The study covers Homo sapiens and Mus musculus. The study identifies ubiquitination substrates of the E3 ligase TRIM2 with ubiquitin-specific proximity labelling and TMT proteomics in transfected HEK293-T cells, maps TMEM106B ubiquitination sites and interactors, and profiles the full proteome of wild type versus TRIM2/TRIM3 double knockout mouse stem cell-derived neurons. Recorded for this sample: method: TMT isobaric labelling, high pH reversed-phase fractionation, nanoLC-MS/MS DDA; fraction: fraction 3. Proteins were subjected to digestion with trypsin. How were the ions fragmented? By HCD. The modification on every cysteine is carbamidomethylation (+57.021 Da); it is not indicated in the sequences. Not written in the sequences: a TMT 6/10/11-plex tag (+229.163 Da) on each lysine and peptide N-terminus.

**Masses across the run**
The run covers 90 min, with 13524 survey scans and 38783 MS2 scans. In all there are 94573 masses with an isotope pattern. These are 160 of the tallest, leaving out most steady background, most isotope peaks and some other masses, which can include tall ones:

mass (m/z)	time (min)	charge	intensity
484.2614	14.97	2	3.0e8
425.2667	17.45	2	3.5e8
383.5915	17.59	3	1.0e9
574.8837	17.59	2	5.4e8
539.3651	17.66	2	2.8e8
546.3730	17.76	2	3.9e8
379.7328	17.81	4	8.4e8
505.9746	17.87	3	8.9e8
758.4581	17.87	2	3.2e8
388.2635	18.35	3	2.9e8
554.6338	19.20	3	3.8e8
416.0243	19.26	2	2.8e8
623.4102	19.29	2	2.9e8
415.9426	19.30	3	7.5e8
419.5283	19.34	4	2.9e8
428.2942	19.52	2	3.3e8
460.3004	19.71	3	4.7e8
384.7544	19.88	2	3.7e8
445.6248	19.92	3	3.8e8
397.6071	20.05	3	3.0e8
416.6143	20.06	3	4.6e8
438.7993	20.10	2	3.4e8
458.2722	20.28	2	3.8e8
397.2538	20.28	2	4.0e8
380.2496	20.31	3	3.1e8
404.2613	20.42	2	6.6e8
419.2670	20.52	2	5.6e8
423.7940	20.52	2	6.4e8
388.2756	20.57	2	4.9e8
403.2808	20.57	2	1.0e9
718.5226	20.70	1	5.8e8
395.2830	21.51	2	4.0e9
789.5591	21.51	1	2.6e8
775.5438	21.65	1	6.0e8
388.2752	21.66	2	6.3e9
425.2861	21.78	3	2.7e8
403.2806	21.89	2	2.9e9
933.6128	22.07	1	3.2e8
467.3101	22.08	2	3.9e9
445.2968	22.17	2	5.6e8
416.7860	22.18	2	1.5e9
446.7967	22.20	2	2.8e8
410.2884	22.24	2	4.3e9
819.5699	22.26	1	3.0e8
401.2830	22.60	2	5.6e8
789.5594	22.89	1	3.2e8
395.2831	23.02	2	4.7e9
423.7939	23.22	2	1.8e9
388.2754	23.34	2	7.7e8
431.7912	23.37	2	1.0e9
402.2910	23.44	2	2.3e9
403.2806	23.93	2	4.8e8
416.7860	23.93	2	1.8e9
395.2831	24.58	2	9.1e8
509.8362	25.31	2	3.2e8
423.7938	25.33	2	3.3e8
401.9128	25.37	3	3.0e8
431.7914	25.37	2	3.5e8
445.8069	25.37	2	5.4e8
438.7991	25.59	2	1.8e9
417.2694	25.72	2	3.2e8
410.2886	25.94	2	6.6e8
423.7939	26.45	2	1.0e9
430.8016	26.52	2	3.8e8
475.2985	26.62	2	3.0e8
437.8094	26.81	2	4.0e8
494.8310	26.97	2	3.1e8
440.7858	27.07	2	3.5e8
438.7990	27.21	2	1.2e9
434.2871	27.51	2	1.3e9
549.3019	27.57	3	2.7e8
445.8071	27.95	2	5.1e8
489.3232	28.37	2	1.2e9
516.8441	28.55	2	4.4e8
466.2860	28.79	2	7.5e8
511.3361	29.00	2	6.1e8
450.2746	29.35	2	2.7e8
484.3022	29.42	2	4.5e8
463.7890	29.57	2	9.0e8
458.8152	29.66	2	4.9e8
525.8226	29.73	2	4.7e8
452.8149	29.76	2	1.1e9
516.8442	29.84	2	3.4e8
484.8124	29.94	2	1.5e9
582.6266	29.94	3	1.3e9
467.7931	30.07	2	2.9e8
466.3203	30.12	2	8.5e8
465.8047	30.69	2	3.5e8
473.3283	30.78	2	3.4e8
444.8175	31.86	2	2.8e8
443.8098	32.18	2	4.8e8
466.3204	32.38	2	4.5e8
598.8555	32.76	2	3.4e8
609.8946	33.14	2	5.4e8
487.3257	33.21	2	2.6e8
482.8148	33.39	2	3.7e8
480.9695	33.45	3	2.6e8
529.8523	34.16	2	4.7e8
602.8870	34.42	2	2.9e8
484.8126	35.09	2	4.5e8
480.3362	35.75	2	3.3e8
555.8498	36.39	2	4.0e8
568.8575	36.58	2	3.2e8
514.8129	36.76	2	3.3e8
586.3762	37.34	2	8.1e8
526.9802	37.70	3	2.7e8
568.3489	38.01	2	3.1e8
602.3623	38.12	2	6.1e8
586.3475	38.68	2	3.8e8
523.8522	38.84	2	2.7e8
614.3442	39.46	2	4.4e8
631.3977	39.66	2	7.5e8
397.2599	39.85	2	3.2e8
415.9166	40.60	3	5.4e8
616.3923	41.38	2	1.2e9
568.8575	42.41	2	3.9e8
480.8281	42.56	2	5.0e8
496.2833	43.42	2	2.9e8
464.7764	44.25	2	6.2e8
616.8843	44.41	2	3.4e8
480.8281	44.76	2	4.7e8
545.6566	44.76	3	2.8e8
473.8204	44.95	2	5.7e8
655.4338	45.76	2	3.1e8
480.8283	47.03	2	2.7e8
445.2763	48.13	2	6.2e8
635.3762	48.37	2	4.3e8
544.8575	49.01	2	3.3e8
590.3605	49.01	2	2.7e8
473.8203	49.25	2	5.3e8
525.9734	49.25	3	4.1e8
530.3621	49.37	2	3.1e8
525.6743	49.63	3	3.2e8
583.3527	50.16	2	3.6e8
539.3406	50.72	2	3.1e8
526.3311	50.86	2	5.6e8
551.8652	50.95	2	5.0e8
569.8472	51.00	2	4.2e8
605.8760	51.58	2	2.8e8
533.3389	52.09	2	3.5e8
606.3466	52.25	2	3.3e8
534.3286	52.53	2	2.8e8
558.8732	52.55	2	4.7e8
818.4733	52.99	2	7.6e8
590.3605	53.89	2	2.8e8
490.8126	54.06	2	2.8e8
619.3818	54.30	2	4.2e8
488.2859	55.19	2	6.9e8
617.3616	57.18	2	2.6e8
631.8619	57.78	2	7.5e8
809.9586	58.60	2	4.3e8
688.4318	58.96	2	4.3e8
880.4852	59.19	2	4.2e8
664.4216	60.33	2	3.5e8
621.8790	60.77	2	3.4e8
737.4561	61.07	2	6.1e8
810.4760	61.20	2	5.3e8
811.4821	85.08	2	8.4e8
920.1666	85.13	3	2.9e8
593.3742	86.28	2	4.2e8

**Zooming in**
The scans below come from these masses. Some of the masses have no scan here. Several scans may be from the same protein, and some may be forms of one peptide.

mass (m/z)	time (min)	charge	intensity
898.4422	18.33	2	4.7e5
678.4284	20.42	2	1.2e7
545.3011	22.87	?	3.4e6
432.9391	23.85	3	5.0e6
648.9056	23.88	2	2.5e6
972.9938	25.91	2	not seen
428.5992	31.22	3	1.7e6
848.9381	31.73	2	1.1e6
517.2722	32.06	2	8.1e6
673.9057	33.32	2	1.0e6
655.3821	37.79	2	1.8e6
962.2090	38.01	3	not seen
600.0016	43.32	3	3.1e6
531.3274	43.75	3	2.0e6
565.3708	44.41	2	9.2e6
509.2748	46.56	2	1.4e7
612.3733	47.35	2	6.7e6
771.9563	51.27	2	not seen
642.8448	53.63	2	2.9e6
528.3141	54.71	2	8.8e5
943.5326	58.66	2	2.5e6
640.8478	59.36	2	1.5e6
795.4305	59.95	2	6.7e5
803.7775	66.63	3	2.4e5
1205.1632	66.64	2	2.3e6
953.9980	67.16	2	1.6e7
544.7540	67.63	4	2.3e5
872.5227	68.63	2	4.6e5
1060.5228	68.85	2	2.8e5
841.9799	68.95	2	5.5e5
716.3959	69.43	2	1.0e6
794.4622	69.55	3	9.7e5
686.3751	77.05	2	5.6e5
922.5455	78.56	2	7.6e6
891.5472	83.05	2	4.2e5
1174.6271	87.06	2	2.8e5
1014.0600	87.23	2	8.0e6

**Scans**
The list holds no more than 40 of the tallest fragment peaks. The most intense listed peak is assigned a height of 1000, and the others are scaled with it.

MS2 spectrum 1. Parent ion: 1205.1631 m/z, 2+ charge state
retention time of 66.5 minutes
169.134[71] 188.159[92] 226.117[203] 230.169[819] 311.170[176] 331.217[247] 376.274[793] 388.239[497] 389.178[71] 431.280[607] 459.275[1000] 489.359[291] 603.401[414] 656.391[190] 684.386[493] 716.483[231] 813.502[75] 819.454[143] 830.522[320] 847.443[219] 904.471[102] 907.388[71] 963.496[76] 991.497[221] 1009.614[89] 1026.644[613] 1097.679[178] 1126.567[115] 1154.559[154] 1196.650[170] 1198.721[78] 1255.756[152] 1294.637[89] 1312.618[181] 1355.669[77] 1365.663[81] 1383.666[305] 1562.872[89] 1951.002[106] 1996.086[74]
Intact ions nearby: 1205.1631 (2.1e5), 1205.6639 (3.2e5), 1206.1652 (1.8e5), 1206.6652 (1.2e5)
Peaks accounted for: y1 376.274, y2 489.359, y3 603.401, y4 716.483, y5 830.522, y7 1026.644, y8 1097.679, y9 1198.721, y10 1255.756, y13 1562.872, b1 331.217, b2 388.239, b3 459.275, b5 684.386, b6 847.443, b7 904.471, b8 991.497, b9 1154.559, b11 1312.618, b12 1383.666, y5-17 813.502, y7-17 1009.614, b11-18 1294.637, b12-18 1365.663, a3 431.280, a5 656.391, a6 819.454, a9 1126.567, a12 1355.669, prec-17(2+) 1196.650, PQ internal 226.117, PVN internal 311.170, PQY internal 389.178, whole tag 230.169
Rank 1: TGAPQYGSYGTAPVNLNIK
Confidence: very high, 99%
Alternatives: n/a

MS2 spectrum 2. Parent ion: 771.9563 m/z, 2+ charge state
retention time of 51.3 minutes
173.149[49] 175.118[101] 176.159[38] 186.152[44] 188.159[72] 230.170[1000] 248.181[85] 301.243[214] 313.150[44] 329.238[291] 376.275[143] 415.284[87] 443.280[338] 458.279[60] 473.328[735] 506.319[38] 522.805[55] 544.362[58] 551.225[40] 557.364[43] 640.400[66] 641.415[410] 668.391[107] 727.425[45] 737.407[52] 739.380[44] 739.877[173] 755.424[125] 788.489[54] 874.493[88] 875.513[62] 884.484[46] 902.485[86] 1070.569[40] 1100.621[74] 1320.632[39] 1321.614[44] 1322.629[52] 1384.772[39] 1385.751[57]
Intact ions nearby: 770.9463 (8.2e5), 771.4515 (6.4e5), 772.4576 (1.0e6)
Peaks accounted for: y1 376.275, y2 473.328, y3 544.362, y4 641.415, y5 788.489, y6 875.513, y8 1100.621, b1 329.238, b2 443.280, b4 668.391, b5 755.424, b6 902.485, b8 1070.569, b5-18 737.407, b6-18 884.484, a1 301.243, a2 415.284, a4 640.400, a5 727.425, a6 874.493, PQS internal 313.150, whole tag 230.170
Rank 1: VNPQSFPAPK
Confidence: very high, 99%
Alternatives: n/a

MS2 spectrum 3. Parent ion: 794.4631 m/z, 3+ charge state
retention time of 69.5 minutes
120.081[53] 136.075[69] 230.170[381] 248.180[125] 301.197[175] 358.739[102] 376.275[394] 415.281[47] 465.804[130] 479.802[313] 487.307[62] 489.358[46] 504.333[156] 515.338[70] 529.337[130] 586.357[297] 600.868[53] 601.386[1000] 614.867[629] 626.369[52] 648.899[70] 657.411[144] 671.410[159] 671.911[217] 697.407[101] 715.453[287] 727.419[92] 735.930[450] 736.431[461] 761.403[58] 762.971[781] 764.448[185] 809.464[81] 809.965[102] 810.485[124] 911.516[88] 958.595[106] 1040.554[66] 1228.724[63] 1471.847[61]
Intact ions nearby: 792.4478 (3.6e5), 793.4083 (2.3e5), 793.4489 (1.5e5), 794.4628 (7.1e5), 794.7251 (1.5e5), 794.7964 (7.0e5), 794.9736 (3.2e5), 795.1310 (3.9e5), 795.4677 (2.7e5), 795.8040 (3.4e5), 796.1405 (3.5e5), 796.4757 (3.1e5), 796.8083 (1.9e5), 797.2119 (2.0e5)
Peaks accounted for: y1 376.275, y2 504.333, y3 601.386, y3(2+) 301.197, y4 764.448, y5 911.516, y6 1040.554, b2(2+) 358.739, b3(2+) 415.281, b4 958.595, b4(2+) 479.802, b5(2+) 529.337, b6(2+) 586.357, b7 1228.724, b7(2+) 614.867, b8(2+) 671.410, b9(2+) 735.930, b10(2+) 809.464, y2-17 487.307, b9-17(2+) 727.419, imm. F 120.081, imm. Y 136.075, whole tag 230.170, b8(2+) 13C 671.911, b9(2+) 13C 736.431, b10(2+) 13C 809.965
Rank 1: KELEVNGIEFYPQK
Confidence: very high, 99%
Alternatives: n/a

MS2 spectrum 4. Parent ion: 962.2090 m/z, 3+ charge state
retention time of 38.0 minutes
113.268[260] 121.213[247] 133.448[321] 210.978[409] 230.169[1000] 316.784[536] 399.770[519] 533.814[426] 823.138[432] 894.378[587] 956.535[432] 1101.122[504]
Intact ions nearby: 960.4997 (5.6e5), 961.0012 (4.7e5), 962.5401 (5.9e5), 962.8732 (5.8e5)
Peaks accounted for: no ion series assigned
Rank 1: unidentified

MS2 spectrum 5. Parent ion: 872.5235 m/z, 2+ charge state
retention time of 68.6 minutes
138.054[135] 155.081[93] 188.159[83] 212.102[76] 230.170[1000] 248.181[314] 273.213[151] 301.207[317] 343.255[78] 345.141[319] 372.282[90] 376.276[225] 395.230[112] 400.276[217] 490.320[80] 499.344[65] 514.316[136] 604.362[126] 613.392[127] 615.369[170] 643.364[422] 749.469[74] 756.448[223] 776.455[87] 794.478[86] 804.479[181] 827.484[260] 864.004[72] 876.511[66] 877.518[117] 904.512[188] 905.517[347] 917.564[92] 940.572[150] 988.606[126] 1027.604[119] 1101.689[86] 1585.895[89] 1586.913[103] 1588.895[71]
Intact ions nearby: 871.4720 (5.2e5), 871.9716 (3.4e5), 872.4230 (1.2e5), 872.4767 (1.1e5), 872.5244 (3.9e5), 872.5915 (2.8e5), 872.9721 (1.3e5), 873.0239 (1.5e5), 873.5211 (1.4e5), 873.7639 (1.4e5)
Peaks accounted for: y1 376.276, y2 490.320, y3 604.362, y5 804.479, y6 917.564, y7 988.606, y8 1101.689, b1 301.207, b2 400.276, b3 514.316, b4 643.364, b5 756.448, b6 827.484, b7 940.572, b8 1027.604, a1 273.213, a2 372.282, a4 615.369, prec-17(2+) 864.004, whole tag 230.170
Rank 1: AVNEIALSLNNK
Confidence: very high, 99%
Alternatives: n/a

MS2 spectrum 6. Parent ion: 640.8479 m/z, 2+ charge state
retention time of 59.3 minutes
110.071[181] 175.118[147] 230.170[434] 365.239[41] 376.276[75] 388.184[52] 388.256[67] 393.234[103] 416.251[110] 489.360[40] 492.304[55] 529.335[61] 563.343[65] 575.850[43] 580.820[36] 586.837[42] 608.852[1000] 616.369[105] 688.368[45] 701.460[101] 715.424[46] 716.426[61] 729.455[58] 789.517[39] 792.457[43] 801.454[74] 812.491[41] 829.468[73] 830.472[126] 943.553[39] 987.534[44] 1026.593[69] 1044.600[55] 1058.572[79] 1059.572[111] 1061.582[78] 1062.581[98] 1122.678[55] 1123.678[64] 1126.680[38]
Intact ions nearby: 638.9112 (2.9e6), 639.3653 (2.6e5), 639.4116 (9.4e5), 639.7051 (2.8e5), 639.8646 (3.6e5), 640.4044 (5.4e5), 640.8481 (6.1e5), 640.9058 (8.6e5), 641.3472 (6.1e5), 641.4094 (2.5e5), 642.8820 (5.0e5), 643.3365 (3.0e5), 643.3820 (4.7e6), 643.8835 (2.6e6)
Peaks accounted for: y1 175.118, b1 416.251, b2 529.335, b3 616.369, b4 729.455, y3-17 388.184, y6-64 688.368, y7-64 801.454, b5-64 812.491, a1 388.256, a4 701.460, prec-64(2+) 608.852, whole tag 230.170
Rank 1: WISIM(+15.99)TER
Confidence: high, 90%
Alternatives: n/a

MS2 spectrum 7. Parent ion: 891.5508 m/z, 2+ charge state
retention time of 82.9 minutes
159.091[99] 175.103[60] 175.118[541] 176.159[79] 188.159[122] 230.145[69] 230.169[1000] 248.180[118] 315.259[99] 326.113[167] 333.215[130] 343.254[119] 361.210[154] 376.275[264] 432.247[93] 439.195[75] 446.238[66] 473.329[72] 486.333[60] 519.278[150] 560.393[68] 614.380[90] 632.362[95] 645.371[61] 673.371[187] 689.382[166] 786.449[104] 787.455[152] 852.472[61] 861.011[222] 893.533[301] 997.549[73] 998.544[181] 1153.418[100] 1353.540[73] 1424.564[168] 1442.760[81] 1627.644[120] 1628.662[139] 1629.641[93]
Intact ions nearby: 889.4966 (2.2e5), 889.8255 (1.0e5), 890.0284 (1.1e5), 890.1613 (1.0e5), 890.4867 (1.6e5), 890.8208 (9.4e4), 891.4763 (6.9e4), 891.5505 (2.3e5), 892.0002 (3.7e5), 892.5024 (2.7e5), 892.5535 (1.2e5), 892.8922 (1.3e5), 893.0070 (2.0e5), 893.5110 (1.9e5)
Peaks accounted for: no ion series assigned
Rank 1: no peptide assigned

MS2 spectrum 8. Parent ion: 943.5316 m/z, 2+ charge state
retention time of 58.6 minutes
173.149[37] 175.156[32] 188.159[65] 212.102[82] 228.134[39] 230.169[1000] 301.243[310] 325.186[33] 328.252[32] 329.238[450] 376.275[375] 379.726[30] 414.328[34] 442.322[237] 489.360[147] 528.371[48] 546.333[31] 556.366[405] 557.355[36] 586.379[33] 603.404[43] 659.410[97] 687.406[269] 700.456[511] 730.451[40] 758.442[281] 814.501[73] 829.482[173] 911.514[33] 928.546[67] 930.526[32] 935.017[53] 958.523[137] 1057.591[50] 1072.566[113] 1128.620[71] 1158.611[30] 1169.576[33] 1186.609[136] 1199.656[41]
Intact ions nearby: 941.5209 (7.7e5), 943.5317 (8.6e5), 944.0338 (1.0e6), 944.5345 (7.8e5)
Peaks accounted for: y1 376.275, y2 489.360, y3 603.404, y4 700.456, y5 814.501, y6 928.546, y7 1057.591, y8 1128.620, y9 1199.656, b1 329.238, b2 442.322, b3 556.366, b4 687.406, b5 758.442, b6 829.482, b7 958.523, b8 1072.566, b9 1186.609, y3-17 586.379, y6-17 911.514, b9-17 1169.576, a1 301.243, a2 414.328, a3 528.371, a4 659.410, a5 730.451, a7 930.526, a9 1158.611, prec-17(2+) 935.017, NP internal 212.102, LN internal 228.134, PNI internal 325.186, whole tag 230.169
Rank 1: VLNMAAENNPNIK
Confidence: very high, 99%
Alternatives: n/a

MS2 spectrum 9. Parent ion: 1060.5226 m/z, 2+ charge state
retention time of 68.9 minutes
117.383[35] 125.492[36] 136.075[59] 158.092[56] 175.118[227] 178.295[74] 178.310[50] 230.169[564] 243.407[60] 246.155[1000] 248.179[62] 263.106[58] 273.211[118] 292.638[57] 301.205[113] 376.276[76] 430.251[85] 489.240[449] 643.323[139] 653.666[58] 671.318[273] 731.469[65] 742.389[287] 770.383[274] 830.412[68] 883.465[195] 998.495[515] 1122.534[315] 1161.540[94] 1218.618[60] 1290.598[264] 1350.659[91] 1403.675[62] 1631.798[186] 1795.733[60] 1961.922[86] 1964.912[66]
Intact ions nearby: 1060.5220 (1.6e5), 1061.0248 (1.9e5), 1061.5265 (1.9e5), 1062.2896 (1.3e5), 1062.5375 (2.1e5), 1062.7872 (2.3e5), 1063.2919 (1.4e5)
Peaks accounted for: y1 175.118, y2 246.155, y4 489.240, y9 1122.534, y11 1350.659, b1 301.205, b2 430.251, b5 671.318, b6 770.383, b7 883.465, b8 998.495, b9 1161.540, b10 1290.598, b11 1403.675, b13 1631.798, y1-17 158.092, a1 273.211, a5 643.323, a6 742.389, imm. Y 136.075, whole tag 230.169
Rank 1: AEDGS(-18.01)VIDYELIDQDAR
Confidence: low, 55%
Alternatives: AED(-18.01)GSVIDYELIDQDAR - very low, 30%

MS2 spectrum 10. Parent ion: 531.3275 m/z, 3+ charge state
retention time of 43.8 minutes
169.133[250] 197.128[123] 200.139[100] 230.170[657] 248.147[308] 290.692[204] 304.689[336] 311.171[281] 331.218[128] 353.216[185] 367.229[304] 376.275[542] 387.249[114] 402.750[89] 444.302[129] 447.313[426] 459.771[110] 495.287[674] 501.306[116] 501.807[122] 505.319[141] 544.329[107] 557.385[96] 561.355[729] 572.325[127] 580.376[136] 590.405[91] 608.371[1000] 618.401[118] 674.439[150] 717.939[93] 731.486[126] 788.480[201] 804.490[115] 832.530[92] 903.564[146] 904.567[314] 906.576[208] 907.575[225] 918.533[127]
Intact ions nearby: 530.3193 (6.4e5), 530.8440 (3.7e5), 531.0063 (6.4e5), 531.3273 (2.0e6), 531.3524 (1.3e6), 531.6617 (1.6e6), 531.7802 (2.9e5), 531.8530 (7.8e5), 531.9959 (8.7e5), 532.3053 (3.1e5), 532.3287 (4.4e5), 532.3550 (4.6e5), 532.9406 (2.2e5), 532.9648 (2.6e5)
Peaks accounted for: y1 376.275, y2 447.313, y3 561.355, y4 674.439, y5 788.480, b1 367.229, b2 495.287, b2(2+) 248.147, b3 608.371, b3(2+) 304.689, b4(2+) 353.216, b5 804.490, b5(2+) 402.750, b6 918.533, b6(2+) 459.771, y3-17 544.329, a3 580.376, PV-28 internal 169.133, PV internal 197.128, PVN internal 311.171, whole tag 230.170
Rank 1: HQLPVNINAK
Confidence: very high, 99%
Alternatives: n/a

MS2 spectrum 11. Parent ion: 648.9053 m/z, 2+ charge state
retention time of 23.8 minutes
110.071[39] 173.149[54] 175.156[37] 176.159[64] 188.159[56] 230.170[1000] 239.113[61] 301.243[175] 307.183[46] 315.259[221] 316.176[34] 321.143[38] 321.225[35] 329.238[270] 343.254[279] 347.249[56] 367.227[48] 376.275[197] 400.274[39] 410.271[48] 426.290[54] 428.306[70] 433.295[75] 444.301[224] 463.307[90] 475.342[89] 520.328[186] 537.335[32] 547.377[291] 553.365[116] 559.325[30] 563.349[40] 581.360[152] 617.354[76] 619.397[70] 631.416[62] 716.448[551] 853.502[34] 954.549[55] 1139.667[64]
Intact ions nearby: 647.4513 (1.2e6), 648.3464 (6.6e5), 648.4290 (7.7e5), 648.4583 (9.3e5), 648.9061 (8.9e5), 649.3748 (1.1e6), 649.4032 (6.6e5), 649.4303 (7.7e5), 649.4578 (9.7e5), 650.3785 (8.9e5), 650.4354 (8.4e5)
Peaks accounted for: y1 376.275, y2 433.295, y3 520.328, y4 619.397, y5 716.448, y6 853.502, y7 954.549, b1 343.254, b2 444.301, b3 581.360, b2-18 426.290, b3-18 563.349, a1 315.259, a3 553.365, TH internal 239.113, imm. H 110.071, whole tag 230.170
Rank 1: ITHPVSGK
Confidence: very high, 99%
Alternatives: n/a

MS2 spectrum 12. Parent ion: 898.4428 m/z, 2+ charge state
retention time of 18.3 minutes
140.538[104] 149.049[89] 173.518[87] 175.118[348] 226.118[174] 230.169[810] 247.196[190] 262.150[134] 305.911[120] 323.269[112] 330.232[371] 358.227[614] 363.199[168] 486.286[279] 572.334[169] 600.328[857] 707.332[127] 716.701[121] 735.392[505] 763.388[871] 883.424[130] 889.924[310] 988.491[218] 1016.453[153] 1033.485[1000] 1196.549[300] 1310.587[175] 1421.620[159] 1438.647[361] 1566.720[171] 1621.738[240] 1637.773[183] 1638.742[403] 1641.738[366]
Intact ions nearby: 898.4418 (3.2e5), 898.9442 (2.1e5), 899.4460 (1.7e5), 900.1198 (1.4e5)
Peaks accounted for: y1 175.118, y2 262.150, y3 363.199, y6 707.332, y9 1033.485, y10 1196.549, y11 1310.587, y12 1438.647, b1 358.227, b2 486.286, b3 600.328, b4 763.388, b6 988.491, y9-17 1016.453, y12-17 1421.620, a1 330.232, a3 572.334, a4 735.392, prec-17(2+) 889.924, PQ internal 226.118, whole tag 230.169
Rank 1: QQNYPQTSQETSR
Confidence: very high, 99%
Alternatives: n/a

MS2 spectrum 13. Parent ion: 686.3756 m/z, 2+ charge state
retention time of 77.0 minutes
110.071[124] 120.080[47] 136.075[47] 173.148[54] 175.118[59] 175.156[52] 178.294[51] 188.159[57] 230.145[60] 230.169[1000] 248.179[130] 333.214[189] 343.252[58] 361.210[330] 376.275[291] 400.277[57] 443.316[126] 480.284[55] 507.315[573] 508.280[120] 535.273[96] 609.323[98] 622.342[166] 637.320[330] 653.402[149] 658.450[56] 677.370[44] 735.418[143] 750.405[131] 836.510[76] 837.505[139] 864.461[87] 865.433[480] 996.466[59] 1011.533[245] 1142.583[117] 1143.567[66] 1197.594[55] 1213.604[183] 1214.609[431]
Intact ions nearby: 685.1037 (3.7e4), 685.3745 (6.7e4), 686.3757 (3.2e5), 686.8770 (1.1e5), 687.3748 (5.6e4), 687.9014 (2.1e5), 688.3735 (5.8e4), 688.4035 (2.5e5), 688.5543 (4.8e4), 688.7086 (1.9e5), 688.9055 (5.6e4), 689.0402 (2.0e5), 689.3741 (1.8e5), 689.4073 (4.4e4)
Peaks accounted for: y1 376.275, y2 507.315, y3 622.342, y4 735.418, y5 864.461, y6 1011.533, b1 361.210, b2 508.280, b3 637.320, b4 750.405, b5 865.433, b6 996.466, a1 333.214, a2 480.284, a3 609.323, prec-18(2+) 677.370, imm. F 120.080, whole tag 230.169
Rank 1: MFELDMK
Confidence: very high, 99%
Alternatives: n/a

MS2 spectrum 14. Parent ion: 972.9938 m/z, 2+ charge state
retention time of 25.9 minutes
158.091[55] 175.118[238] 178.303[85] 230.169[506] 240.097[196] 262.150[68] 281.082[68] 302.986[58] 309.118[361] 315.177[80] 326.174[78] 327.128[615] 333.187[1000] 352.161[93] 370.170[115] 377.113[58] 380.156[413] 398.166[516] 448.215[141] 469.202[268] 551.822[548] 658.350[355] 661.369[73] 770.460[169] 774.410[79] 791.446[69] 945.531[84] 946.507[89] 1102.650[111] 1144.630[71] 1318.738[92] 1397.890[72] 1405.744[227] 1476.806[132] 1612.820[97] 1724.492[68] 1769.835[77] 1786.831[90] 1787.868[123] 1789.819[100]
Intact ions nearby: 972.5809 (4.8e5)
Peaks accounted for: no ion series assigned
Rank 1: unassigned

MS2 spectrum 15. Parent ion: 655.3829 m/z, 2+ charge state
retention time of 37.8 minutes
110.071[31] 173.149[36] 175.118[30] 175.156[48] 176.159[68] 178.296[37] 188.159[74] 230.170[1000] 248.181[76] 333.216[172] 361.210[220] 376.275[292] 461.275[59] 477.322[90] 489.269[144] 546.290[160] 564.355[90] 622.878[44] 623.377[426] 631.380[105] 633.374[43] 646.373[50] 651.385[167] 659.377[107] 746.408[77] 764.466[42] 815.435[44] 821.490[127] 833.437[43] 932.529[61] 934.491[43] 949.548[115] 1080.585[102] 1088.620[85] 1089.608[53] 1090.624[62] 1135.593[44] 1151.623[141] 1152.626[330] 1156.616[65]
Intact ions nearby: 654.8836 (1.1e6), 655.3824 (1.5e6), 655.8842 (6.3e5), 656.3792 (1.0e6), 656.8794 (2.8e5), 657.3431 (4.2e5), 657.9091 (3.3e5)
Peaks accounted for: y1 376.275, y2 477.322, y3 564.355, y4 651.385, y5 764.466, y6 821.490, y7 949.548, b1 361.210, b2 489.269, b3 546.290, b4 659.377, b5 746.408, b6 833.437, b7 934.491, y4-18 633.374, y7-17 932.529, b6-18 815.435, a1 333.216, a2 461.275, a4 631.380, prec-18(2+) 646.373, whole tag 230.170
Rank 1: MQGLSSTK
Confidence: very high, 99%
Alternatives: n/a

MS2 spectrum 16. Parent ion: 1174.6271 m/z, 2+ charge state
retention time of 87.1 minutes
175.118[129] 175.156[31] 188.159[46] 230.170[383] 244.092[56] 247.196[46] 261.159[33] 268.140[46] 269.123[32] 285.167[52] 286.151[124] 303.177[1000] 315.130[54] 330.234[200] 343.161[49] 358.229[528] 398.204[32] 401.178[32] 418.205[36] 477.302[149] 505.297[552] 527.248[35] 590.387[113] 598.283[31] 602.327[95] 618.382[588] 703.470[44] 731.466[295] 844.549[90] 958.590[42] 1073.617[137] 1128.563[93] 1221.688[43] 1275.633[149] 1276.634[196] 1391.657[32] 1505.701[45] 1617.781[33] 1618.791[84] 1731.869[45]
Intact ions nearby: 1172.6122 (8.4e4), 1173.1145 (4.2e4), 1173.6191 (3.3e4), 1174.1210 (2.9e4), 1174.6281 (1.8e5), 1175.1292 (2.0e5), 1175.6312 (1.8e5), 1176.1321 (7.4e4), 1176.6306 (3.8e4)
Peaks accounted for: y1 175.118, y2 303.177, y3 418.205, y5 602.327, y10 1128.563, y11 1275.633, y14 1617.781, b1 358.229, b2 505.297, b3 618.382, b4 731.466, b5 844.549, b6 958.590, b7 1073.617, y2-18 285.167, y2-17 286.151, y3-17 401.178, a1 330.234, a2 477.302, a3 590.387, a4 703.470, NE internal 244.092, FL internal 261.159, NEA internal 315.130, LND internal 343.161, PSVN internal 398.204, PSVNE internal 527.248, PSVNEA internal 598.283, whole tag 230.170, y11 13C 1276.634
Rank 1: QFLILNDFPSVNEAIDQR
Confidence: very high, 99%
Alternatives: n/a

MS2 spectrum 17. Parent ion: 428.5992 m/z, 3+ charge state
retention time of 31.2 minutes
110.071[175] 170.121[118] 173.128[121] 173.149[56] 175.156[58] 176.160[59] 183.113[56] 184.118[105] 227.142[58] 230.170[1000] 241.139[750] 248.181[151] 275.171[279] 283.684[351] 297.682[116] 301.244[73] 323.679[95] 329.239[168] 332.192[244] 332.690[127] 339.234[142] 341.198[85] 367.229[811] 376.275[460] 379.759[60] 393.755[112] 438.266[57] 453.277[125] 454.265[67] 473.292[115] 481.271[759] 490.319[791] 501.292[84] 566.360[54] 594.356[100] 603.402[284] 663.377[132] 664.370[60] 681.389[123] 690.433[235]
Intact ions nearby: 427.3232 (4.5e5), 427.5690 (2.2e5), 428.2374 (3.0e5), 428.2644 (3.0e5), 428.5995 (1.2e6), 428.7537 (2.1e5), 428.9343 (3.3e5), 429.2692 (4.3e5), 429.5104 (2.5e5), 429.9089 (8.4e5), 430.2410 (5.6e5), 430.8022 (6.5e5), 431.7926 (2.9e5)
Peaks accounted for: y1 376.275, y2 490.319, y3 603.402, y4 690.433, b1 367.229, b1(2+) 184.118, b2 481.271, b2(2+) 241.139, b3 594.356, b3(2+) 297.682, b4 681.389, b4(2+) 341.198, y2-17 473.292, b4-18 663.377, b4-18(2+) 332.192, a1 339.234, a2 453.277, a3 566.360, imm. H 110.071, whole tag 230.170
Rank 1: HNLSLNK
Confidence: very high, 99%
Alternatives: n/a

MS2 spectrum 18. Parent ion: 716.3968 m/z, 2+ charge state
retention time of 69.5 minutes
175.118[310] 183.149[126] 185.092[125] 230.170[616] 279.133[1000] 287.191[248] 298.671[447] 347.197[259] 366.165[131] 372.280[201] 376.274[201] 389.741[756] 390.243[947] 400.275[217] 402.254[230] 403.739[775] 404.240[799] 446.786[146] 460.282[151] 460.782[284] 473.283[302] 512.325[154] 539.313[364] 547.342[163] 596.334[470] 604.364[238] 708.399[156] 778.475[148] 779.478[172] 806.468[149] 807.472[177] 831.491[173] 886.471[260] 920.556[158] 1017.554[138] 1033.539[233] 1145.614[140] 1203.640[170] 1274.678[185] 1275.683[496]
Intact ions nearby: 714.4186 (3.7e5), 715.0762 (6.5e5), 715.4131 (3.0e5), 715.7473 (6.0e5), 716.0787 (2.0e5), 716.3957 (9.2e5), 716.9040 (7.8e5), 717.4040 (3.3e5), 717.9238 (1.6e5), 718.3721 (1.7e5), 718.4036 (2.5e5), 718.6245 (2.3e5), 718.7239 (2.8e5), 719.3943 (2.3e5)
Peaks accounted for: y2 279.133, y3 366.165, b2 402.254, b3 539.313, b4 596.334, b5(2+) 347.197, b6 806.468, b6(2+) 403.739, b7(2+) 460.282, a6 778.475, whole tag 230.170, b6(2+) 13C 404.240
Rank 1: TAHGPILFSPY
Confidence: very high, 99%
Alternatives: n/a
Likely co-fragmented peptide: GLFGLNEGQLR (2+, m/z 716.91): y1 175.118, b2 400.275, y4 473.283, b3 547.342, b4 604.364, b6 831.491, y8 886.471, b8 1017.554, y9 1033.539, b9 1145.614

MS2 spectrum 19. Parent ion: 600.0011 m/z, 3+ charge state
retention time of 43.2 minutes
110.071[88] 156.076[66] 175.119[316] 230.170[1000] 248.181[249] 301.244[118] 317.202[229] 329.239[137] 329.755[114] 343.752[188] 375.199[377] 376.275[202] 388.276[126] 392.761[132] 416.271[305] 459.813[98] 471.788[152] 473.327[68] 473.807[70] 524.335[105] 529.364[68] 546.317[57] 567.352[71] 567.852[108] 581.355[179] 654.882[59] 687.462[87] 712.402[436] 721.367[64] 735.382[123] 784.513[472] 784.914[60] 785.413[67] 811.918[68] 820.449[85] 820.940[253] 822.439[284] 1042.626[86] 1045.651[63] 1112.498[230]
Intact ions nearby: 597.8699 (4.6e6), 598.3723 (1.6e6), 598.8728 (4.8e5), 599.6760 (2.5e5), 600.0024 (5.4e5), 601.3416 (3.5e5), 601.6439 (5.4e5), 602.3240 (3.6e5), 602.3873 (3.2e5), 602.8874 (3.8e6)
Peaks accounted for: y1 175.119, y3 375.199, y9 1112.498, y10(2+) 735.382, b1 329.239, b2(2+) 343.752, b4(2+) 473.807, b5(2+) 524.335, b6(2+) 581.355, b8(2+) 712.402, a1 301.244, whole tag 230.170
Rank 1: VKPYTNFDAER
Confidence: very high, 99%
Alternatives: n/a

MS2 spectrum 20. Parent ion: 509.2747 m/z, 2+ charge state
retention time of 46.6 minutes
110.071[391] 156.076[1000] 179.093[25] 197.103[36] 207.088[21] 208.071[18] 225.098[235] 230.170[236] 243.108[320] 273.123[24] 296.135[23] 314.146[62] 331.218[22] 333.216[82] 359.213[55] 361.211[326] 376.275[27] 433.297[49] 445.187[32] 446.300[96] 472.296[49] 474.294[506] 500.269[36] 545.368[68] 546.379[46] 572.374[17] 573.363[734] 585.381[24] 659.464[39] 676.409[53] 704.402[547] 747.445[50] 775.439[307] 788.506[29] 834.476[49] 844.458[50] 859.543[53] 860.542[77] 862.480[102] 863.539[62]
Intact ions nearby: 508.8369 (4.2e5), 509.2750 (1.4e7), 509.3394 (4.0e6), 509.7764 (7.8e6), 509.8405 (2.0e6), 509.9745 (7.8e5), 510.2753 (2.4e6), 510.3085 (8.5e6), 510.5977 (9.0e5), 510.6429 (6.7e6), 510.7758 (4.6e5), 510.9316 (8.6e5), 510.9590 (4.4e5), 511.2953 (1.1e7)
Peaks accounted for: y1 156.076, y2 243.108, y3 314.146, y4 445.187, b1 361.211, b2 474.294, b3 573.363, b4 704.402, b5 775.439, b6 862.480, y2-18 225.098, y3-18 296.135, b6-18 844.458, a1 333.216, a2 446.300, a3 545.368, a4 676.409, a5 747.445, a6 834.476, prec-18(2+) 500.269, imm. H 110.071, whole tag 230.170
Rank 1: MIVMASH
Confidence: very high, 99%
Alternatives: n/a

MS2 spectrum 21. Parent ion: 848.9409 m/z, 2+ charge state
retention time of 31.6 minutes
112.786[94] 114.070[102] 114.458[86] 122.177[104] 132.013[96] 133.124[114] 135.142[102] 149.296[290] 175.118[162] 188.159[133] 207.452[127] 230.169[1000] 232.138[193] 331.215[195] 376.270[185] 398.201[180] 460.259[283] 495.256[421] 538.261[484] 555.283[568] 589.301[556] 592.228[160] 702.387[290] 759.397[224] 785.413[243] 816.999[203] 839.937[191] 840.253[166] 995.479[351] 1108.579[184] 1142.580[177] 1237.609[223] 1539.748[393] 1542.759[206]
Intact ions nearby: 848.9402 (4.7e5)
Peaks accounted for: y1 175.118, y2 232.138, y5 555.283, y10 995.479, y11 1108.579, y12 1237.609, b1 331.215, b2 460.259, b3 589.301, b4 702.387, b5 759.397, b9 1142.580, y5-17 538.261, prec-18(2+) 839.937, whole tag 230.169
Rank 1: TEELGPASQPPEGR
Confidence: very high, 99%
Alternatives: n/a

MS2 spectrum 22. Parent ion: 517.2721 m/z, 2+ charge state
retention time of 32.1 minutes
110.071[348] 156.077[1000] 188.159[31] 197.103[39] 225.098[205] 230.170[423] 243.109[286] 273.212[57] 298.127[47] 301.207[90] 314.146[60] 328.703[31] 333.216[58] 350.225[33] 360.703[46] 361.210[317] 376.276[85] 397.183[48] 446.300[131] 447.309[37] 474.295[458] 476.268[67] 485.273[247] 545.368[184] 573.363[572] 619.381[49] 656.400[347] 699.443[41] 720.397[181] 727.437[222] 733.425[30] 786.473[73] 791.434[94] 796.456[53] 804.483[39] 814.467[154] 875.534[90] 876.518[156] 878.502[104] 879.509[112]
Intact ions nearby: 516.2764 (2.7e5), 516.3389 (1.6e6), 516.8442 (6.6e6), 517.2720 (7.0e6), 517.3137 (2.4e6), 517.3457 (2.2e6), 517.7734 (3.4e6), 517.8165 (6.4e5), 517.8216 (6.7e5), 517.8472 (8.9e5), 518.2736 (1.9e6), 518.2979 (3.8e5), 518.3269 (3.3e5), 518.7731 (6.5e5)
Compared with scan 20, the neutral mass is about 15.99 Da heavier. Shared peaks include scan 20's b1, b2, b3, y1, y2 and y3. Moved by the same mass: that scan's b4 to 720.397, b5 to 791.434.
Peaks accounted for: y1 156.077, y2 243.109, y3 314.146, b1 361.210, b2 474.295, b3 573.363, b4 720.397, b5 791.434, y2-18 225.098, y4-64 397.183, b4-64 656.400, b5-64 727.437, b6-64 814.467, a1 333.216, a2 446.300, a3 545.368, prec-64(2+) 485.273, imm. H 110.071, whole tag 230.170
Rank 1: MIVM(+15.99)ASH
Confidence: very high, 99%
Alternatives: n/a

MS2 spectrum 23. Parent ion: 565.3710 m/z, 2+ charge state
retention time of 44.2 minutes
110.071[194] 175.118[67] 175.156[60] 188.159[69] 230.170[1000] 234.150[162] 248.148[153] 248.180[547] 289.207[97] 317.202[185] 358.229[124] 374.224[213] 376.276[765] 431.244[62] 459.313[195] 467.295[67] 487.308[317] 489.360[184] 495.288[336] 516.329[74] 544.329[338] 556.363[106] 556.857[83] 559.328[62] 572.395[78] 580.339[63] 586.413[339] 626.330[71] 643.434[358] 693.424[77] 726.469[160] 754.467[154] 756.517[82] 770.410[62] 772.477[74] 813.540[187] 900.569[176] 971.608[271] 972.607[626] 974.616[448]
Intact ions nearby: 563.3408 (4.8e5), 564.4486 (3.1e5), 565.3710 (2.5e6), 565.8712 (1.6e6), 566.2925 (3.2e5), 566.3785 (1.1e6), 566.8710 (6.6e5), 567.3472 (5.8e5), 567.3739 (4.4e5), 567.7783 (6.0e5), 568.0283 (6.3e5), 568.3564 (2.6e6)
Peaks accounted for: y1 376.276, y2 489.360, y3 586.413, y4 643.434, y5 756.517, y6 813.540, b1 317.202, b2 374.224, b3 487.308, b4 544.329, b6 754.467, a1 289.207, a3 459.313, a6 726.469, prec-18(2+) 556.363, prec-17(2+) 556.857, whole tag 230.170
Rank 1: SGLGPIK
Confidence: very high, 99%
Alternatives: n/a

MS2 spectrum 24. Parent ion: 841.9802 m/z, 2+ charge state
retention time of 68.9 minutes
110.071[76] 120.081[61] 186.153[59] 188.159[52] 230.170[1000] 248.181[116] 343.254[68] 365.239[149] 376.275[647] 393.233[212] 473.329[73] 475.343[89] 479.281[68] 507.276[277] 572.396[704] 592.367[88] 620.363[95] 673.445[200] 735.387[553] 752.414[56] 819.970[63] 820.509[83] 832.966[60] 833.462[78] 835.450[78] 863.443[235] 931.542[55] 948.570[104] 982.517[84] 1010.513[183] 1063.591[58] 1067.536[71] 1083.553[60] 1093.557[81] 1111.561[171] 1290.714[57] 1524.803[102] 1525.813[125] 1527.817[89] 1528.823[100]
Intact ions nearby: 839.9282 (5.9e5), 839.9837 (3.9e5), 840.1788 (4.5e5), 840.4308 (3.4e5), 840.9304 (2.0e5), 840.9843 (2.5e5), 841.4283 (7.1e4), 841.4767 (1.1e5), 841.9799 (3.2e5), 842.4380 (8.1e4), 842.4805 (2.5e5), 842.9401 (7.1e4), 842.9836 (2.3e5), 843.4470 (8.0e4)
Peaks accounted for: y1 376.275, y2 475.343, y3 572.396, y4 673.445, y5 820.509, y6 948.570, y7 1063.591, y9 1290.714, b1 393.233, b2 507.276, b3 620.363, b4 735.387, b5 863.443, b6 1010.513, b7 1111.561, y6-17 931.542, b7-18 1093.557, a1 365.239, a2 479.281, a3 592.367, a5 835.450, a6 982.517, prec-18(2+) 832.966, prec-17(2+) 833.462, imm. F 120.081, whole tag 230.170
Rank 1: YNLDQFTPVK
Confidence: very high, 99%
Alternatives: n/a

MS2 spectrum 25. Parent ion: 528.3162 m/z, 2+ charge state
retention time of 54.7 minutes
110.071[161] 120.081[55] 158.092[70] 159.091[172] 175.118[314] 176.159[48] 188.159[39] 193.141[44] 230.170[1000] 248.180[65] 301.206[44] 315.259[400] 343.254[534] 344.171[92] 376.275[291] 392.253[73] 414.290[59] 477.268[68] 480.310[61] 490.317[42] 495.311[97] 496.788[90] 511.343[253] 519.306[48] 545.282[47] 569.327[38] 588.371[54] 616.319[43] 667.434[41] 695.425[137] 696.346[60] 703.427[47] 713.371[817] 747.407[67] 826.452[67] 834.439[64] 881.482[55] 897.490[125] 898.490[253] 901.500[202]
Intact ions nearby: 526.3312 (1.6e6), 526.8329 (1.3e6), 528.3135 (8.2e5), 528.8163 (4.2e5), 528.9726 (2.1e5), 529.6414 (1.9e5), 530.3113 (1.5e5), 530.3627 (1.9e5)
Peaks accounted for: y1 175.118, y4 545.282, y5 616.319, y6 713.371, b1 343.254, b3 511.343, b5 695.425, y1-17 158.092, y2-17 344.171, y6-17 696.346, a1 315.259, a5 667.434, prec-18(2+) 519.306, imm. W 159.091, whole tag 230.170
Rank 1: LPAPSWR
Confidence: high, 85%
Alternatives: n/a

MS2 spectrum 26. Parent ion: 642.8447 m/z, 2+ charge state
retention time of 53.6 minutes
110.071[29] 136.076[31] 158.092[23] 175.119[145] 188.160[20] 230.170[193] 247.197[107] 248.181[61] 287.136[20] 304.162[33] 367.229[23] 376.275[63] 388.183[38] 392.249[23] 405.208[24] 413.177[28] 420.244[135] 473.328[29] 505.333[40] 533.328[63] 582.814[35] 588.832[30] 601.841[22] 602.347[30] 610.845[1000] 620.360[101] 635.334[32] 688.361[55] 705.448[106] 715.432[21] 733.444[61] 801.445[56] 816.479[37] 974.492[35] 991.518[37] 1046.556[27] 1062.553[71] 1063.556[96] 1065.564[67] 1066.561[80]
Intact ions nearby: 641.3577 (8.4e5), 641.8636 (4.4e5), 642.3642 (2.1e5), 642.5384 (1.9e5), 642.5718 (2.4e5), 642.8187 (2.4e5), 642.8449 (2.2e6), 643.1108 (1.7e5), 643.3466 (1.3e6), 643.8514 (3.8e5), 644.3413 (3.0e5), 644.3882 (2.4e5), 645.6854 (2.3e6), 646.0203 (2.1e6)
Compared with scan 6, this peptide measures about 3.99 Da heavier. The peaks in common include that scan's y1. Shifted by that mass: scan 6's b1 to 420.244, b2 to 533.328, b3 to 620.360, b4 to 733.444.
Peaks accounted for: y1 175.119, y2 304.162, y3 405.208, b1 420.244, b2 533.328, b3 620.360, b4 733.444, y1-17 158.092, y2-17 287.136, y3-17 388.183, y6-64 688.361, y7-64 801.445, b3-18 602.347, b4-18 715.432, b5-64 816.479, a1 392.249, a2 505.333, a4 705.448, prec-64(2+) 610.845, whole tag 230.170
Rank 1: W(+3.99)ISIM(+15.99)TER
Confidence: high, 90%
Alternatives: n/a

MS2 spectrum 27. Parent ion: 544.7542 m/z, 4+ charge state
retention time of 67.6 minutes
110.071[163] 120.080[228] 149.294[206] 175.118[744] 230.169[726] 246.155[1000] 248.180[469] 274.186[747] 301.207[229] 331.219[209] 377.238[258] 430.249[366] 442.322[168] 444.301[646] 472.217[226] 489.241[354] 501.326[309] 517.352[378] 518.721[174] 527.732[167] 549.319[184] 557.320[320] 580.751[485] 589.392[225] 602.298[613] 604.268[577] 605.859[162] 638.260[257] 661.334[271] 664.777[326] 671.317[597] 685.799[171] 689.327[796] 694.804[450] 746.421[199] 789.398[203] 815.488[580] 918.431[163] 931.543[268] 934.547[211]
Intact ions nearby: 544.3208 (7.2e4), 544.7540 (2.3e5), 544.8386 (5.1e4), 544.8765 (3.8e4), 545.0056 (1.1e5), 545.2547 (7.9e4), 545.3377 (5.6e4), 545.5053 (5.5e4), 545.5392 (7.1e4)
Peaks accounted for: y1 175.118, y2 246.155, y4 489.241, y5 604.268, y9(2+) 580.751, y10(2+) 638.260, y11(2+) 694.804, b1 301.207, b2 430.249, b4 602.298, b5 689.327, y4-17 472.217, y11-18(2+) 685.799, b5-18 671.317, a5 661.334, whole tag 230.169
Rank 1: AEDGSVIDYELIDQDAR with a calcium ion in place of two protons (+37.947 Da) (unlocalised)
Confidence: high, 90%
Alternatives: n/a

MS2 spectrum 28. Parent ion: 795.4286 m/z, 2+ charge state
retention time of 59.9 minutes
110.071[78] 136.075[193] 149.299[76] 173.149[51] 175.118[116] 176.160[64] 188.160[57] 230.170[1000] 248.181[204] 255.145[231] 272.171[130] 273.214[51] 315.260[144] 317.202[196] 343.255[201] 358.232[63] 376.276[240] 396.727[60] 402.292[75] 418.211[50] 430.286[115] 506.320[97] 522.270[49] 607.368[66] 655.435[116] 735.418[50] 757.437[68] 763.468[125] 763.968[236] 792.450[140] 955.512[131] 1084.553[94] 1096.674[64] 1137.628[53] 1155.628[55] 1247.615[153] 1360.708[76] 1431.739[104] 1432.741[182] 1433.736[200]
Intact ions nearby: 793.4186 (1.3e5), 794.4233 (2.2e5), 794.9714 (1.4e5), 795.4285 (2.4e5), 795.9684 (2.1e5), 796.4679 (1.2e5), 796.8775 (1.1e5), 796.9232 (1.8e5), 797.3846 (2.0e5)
Peaks accounted for: y1 175.118, y2 272.171, y4 522.270, y9 1084.553, y10 1247.615, b1 343.255, b2 506.320, b3 607.368, b4 735.418, b5 792.450, b6 955.512, b8 1155.628, y2-17 255.145, y3-17 418.211, b8-18 1137.628, a1 315.260, imm. Y 136.075, whole tag 230.170
Rank 1: LYTQGYISYPR
Confidence: very high, 99%
Alternatives: n/a

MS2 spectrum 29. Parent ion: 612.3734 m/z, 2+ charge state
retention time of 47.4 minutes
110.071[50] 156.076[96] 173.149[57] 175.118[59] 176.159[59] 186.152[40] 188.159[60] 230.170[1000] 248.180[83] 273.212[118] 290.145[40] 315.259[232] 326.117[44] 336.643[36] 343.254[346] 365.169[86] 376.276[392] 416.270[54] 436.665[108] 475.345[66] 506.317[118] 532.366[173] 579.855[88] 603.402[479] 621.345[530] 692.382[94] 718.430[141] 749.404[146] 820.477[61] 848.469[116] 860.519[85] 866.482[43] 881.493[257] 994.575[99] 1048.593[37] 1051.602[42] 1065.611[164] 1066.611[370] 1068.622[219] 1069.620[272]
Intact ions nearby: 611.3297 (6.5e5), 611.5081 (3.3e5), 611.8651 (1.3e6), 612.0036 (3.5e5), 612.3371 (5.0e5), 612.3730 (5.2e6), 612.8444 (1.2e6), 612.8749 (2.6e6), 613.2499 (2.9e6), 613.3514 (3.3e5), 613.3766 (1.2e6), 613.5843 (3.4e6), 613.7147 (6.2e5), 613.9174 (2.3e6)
Peaks accounted for: y1 376.276, y2 475.345, y3 532.366, y4 603.402, y5 718.430, y6 881.493, b1 343.254, b2 506.317, b3 621.345, b4 692.382, b5 749.404, b6 848.469, a1 315.259, a6 820.477, whole tag 230.170
Rank 1: LYDAGVK
Confidence: very high, 99%
Alternatives: n/a

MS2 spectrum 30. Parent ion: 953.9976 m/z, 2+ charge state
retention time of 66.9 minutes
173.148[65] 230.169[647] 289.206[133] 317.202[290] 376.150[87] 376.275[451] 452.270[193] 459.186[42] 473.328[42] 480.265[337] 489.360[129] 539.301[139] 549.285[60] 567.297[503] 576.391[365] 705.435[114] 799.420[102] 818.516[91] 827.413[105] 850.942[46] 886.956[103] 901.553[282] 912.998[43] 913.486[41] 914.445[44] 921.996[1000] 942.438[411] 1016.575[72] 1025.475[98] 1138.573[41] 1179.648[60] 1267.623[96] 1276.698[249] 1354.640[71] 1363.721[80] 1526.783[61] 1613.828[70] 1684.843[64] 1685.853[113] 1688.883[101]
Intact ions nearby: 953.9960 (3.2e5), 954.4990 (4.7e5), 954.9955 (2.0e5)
Peaks accounted for: y1 376.275, y2 489.360, y3 576.391, y4 705.435, y5 818.516, b1 317.202, b2 480.265, b3 567.297, b5 827.413, b6 942.438, y6-64 901.553, y7-64 1016.575, y8-64 1179.648, y9-64 1276.698, y10-64 1363.721, y11-64 1526.783, b3-18 549.285, b7-64 1025.475, b10-64 1354.640, a1 289.206, a2 452.270, a3 539.301, a5 799.420, a6 914.445, prec-64(2+) 921.996, PYD internal 376.150, whole tag 230.169
Rank 1: SYSPYDM(+15.99)LESIK
Confidence: very high, 99%
Alternatives: n/a

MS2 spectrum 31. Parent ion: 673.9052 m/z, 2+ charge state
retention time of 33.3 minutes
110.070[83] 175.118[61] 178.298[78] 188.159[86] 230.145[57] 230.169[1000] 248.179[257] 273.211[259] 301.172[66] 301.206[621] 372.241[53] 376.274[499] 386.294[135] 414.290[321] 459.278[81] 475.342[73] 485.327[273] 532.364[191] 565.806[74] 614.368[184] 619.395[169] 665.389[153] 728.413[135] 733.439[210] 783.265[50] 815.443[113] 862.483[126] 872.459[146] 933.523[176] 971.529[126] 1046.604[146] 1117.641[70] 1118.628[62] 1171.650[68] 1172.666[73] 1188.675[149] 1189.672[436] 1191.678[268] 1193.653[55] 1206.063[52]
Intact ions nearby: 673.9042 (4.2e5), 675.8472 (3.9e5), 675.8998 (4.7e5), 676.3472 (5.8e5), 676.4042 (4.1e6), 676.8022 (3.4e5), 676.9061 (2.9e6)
Peaks accounted for: y1 376.274, y2 475.342, y3 532.364, y4 619.395, y5 733.439, y6 862.483, y7 933.523, y8 1046.604, b1 301.206, b2 414.290, b3 485.327, b4 614.368, b5 728.413, b6 815.443, b7 872.459, b8 971.529, a1 273.211, a2 386.294, prec-17(2+) 665.389, whole tag 230.169
Rank 1: ALAENSGVK
Confidence: very high, 99%
Alternatives: n/a

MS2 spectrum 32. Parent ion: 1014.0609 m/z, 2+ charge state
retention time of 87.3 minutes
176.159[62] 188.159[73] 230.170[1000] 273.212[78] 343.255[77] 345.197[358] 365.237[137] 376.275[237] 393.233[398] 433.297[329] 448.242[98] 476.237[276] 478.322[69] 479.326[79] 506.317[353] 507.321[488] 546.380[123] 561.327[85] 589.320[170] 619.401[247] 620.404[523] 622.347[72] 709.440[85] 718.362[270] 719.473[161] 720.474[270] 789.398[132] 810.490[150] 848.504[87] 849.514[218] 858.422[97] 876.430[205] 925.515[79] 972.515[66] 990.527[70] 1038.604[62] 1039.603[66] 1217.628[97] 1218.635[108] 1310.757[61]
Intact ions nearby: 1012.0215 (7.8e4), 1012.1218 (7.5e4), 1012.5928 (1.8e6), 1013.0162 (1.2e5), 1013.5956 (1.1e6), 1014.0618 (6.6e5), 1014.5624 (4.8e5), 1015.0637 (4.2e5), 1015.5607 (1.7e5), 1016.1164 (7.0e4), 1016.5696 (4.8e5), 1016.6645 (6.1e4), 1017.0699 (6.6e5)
Peaks accounted for: y1 376.275, y2 433.297, y3 546.380, y4 709.440, y5 810.490, y6 925.515, y7 1038.604, b1 345.197, b2 476.237, b3 589.320, b4 718.362, b5 789.398, b6 876.430, b9 1217.628, b6-18 858.422, a2 448.242, a3 561.327, whole tag 230.170, y7 13C 1039.603, b9 13C 1218.635
Rank 1: DMLEASILDTYLGK
Confidence: very high, 99%
Alternatives: n/a

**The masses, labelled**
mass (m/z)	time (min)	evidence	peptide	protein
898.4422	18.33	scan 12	QQNYPQTSQETSR	Rai1
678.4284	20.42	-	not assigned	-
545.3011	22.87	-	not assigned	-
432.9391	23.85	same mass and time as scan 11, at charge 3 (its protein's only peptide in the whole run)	ITHPVSGK	Nudt9 (rests on one peptide)
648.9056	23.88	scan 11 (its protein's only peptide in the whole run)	ITHPVSGK	Nudt9 (rests on one peptide)
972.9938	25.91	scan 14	not assigned	-
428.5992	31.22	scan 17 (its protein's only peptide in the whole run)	HNLSLNK	Foxj2 (or a close relative) (rests on one peptide)
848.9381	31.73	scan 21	TEELGPASQPPEGR	Rai1
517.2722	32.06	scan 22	MIVM(+15.99)ASH	Cct8
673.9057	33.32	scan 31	ALAENSGVK	Cct8
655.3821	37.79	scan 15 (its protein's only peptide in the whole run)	MQGLSSTK	Foxred2 (rests on one peptide)
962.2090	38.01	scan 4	not assigned	-
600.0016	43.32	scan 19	VKPYTNFDAER	Anxa2
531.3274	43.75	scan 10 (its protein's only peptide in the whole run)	HQLPVNINAK	Sowahc (rests on one peptide)
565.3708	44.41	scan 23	SGLGPIK	Znf385a
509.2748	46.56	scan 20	MIVMASH	Cct8
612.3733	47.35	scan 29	LYDAGVK	Anxa2 (or a close relative)
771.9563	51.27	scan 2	VNPQSFPAPK	Papola (or a close relative)
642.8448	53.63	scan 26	W(+3.99)ISIM(+15.99)TER	Anxa2 (or a close relative)
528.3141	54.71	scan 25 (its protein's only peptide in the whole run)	LPAPSWR	Lrig2 (rests on one peptide)
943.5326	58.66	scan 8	VLNMAAENNPNIK	Nrxn3
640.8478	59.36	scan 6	WISIM(+15.99)TER	Anxa2 (or a close relative)
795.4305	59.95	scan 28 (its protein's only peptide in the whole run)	LYTQGYISYPR	Top3b (or a close relative) (rests on one peptide)
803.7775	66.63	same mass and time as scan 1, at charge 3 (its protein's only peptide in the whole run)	TGAPQYGSYGTAPVNLNIK	Fip1l1 (rests on one peptide)
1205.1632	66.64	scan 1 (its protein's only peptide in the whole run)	TGAPQYGSYGTAPVNLNIK	Fip1l1 (rests on one peptide)
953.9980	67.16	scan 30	SYSPYDM(+15.99)LESIK	Anxa2
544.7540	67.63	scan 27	AEDGSVIDYELIDQDAR plus a calcium ion in place of two protons (+37.947 Da), site not determined	Anxa2
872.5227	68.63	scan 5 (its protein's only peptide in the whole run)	AVNEIALSLNNK	Fmnl2 (or a close relative) (rests on one peptide)
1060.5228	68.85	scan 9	AEDGS(-18.01)VIDYELIDQDAR (site uncertain)	Anxa2
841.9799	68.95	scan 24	YNLDQFTPVK	Capza2
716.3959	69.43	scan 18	TAHGPILFSPY	Znf385a
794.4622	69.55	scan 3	KELEVNGIEFYPQK	Septin3
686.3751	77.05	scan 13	MFELDMK	Papola
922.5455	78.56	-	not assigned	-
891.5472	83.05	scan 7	not assigned	-
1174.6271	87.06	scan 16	QFLILNDFPSVNEAIDQR	Med22
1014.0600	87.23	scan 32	DMLEASILDTYLGK	Cct8

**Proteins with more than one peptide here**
- Scans 2 and 13: 2 peptides of Poly(A) polymerase alpha (Papola, Q61183). These scans cover residues 416-425 and 476-482 of its 739 residues. 1 of the peptides could also come from a close relative.
- Scans 6, 9, 19, 26, 27, 29 and 30: 5 peptides of Annexin A2 (Anxa2, P07356). These scans cover residues 27-37, 180-196, 198-204, 213-220 and 234-245 of its 339 residues. 2 of the peptides could also come from a close relative.
- Scans 12 and 21: 2 peptides of Retinoic acid-induced protein 1 (Rai1, Q61818). These scans cover residues 14-26 and 1470-1483 of its 1889 residues.
- Scans 18 and 23: 2 peptides of Zinc finger protein 385A (Znf385a, Q8VD12). These scans cover residues 233-239 and 376-386 of its 386 residues.
- Scans 20, 22, 31 and 32: 3 peptides of T-complex protein 1 subunit theta (Cct8, P42932). These scans cover residues 85-91, 451-459 and 491-504 of its 548 residues.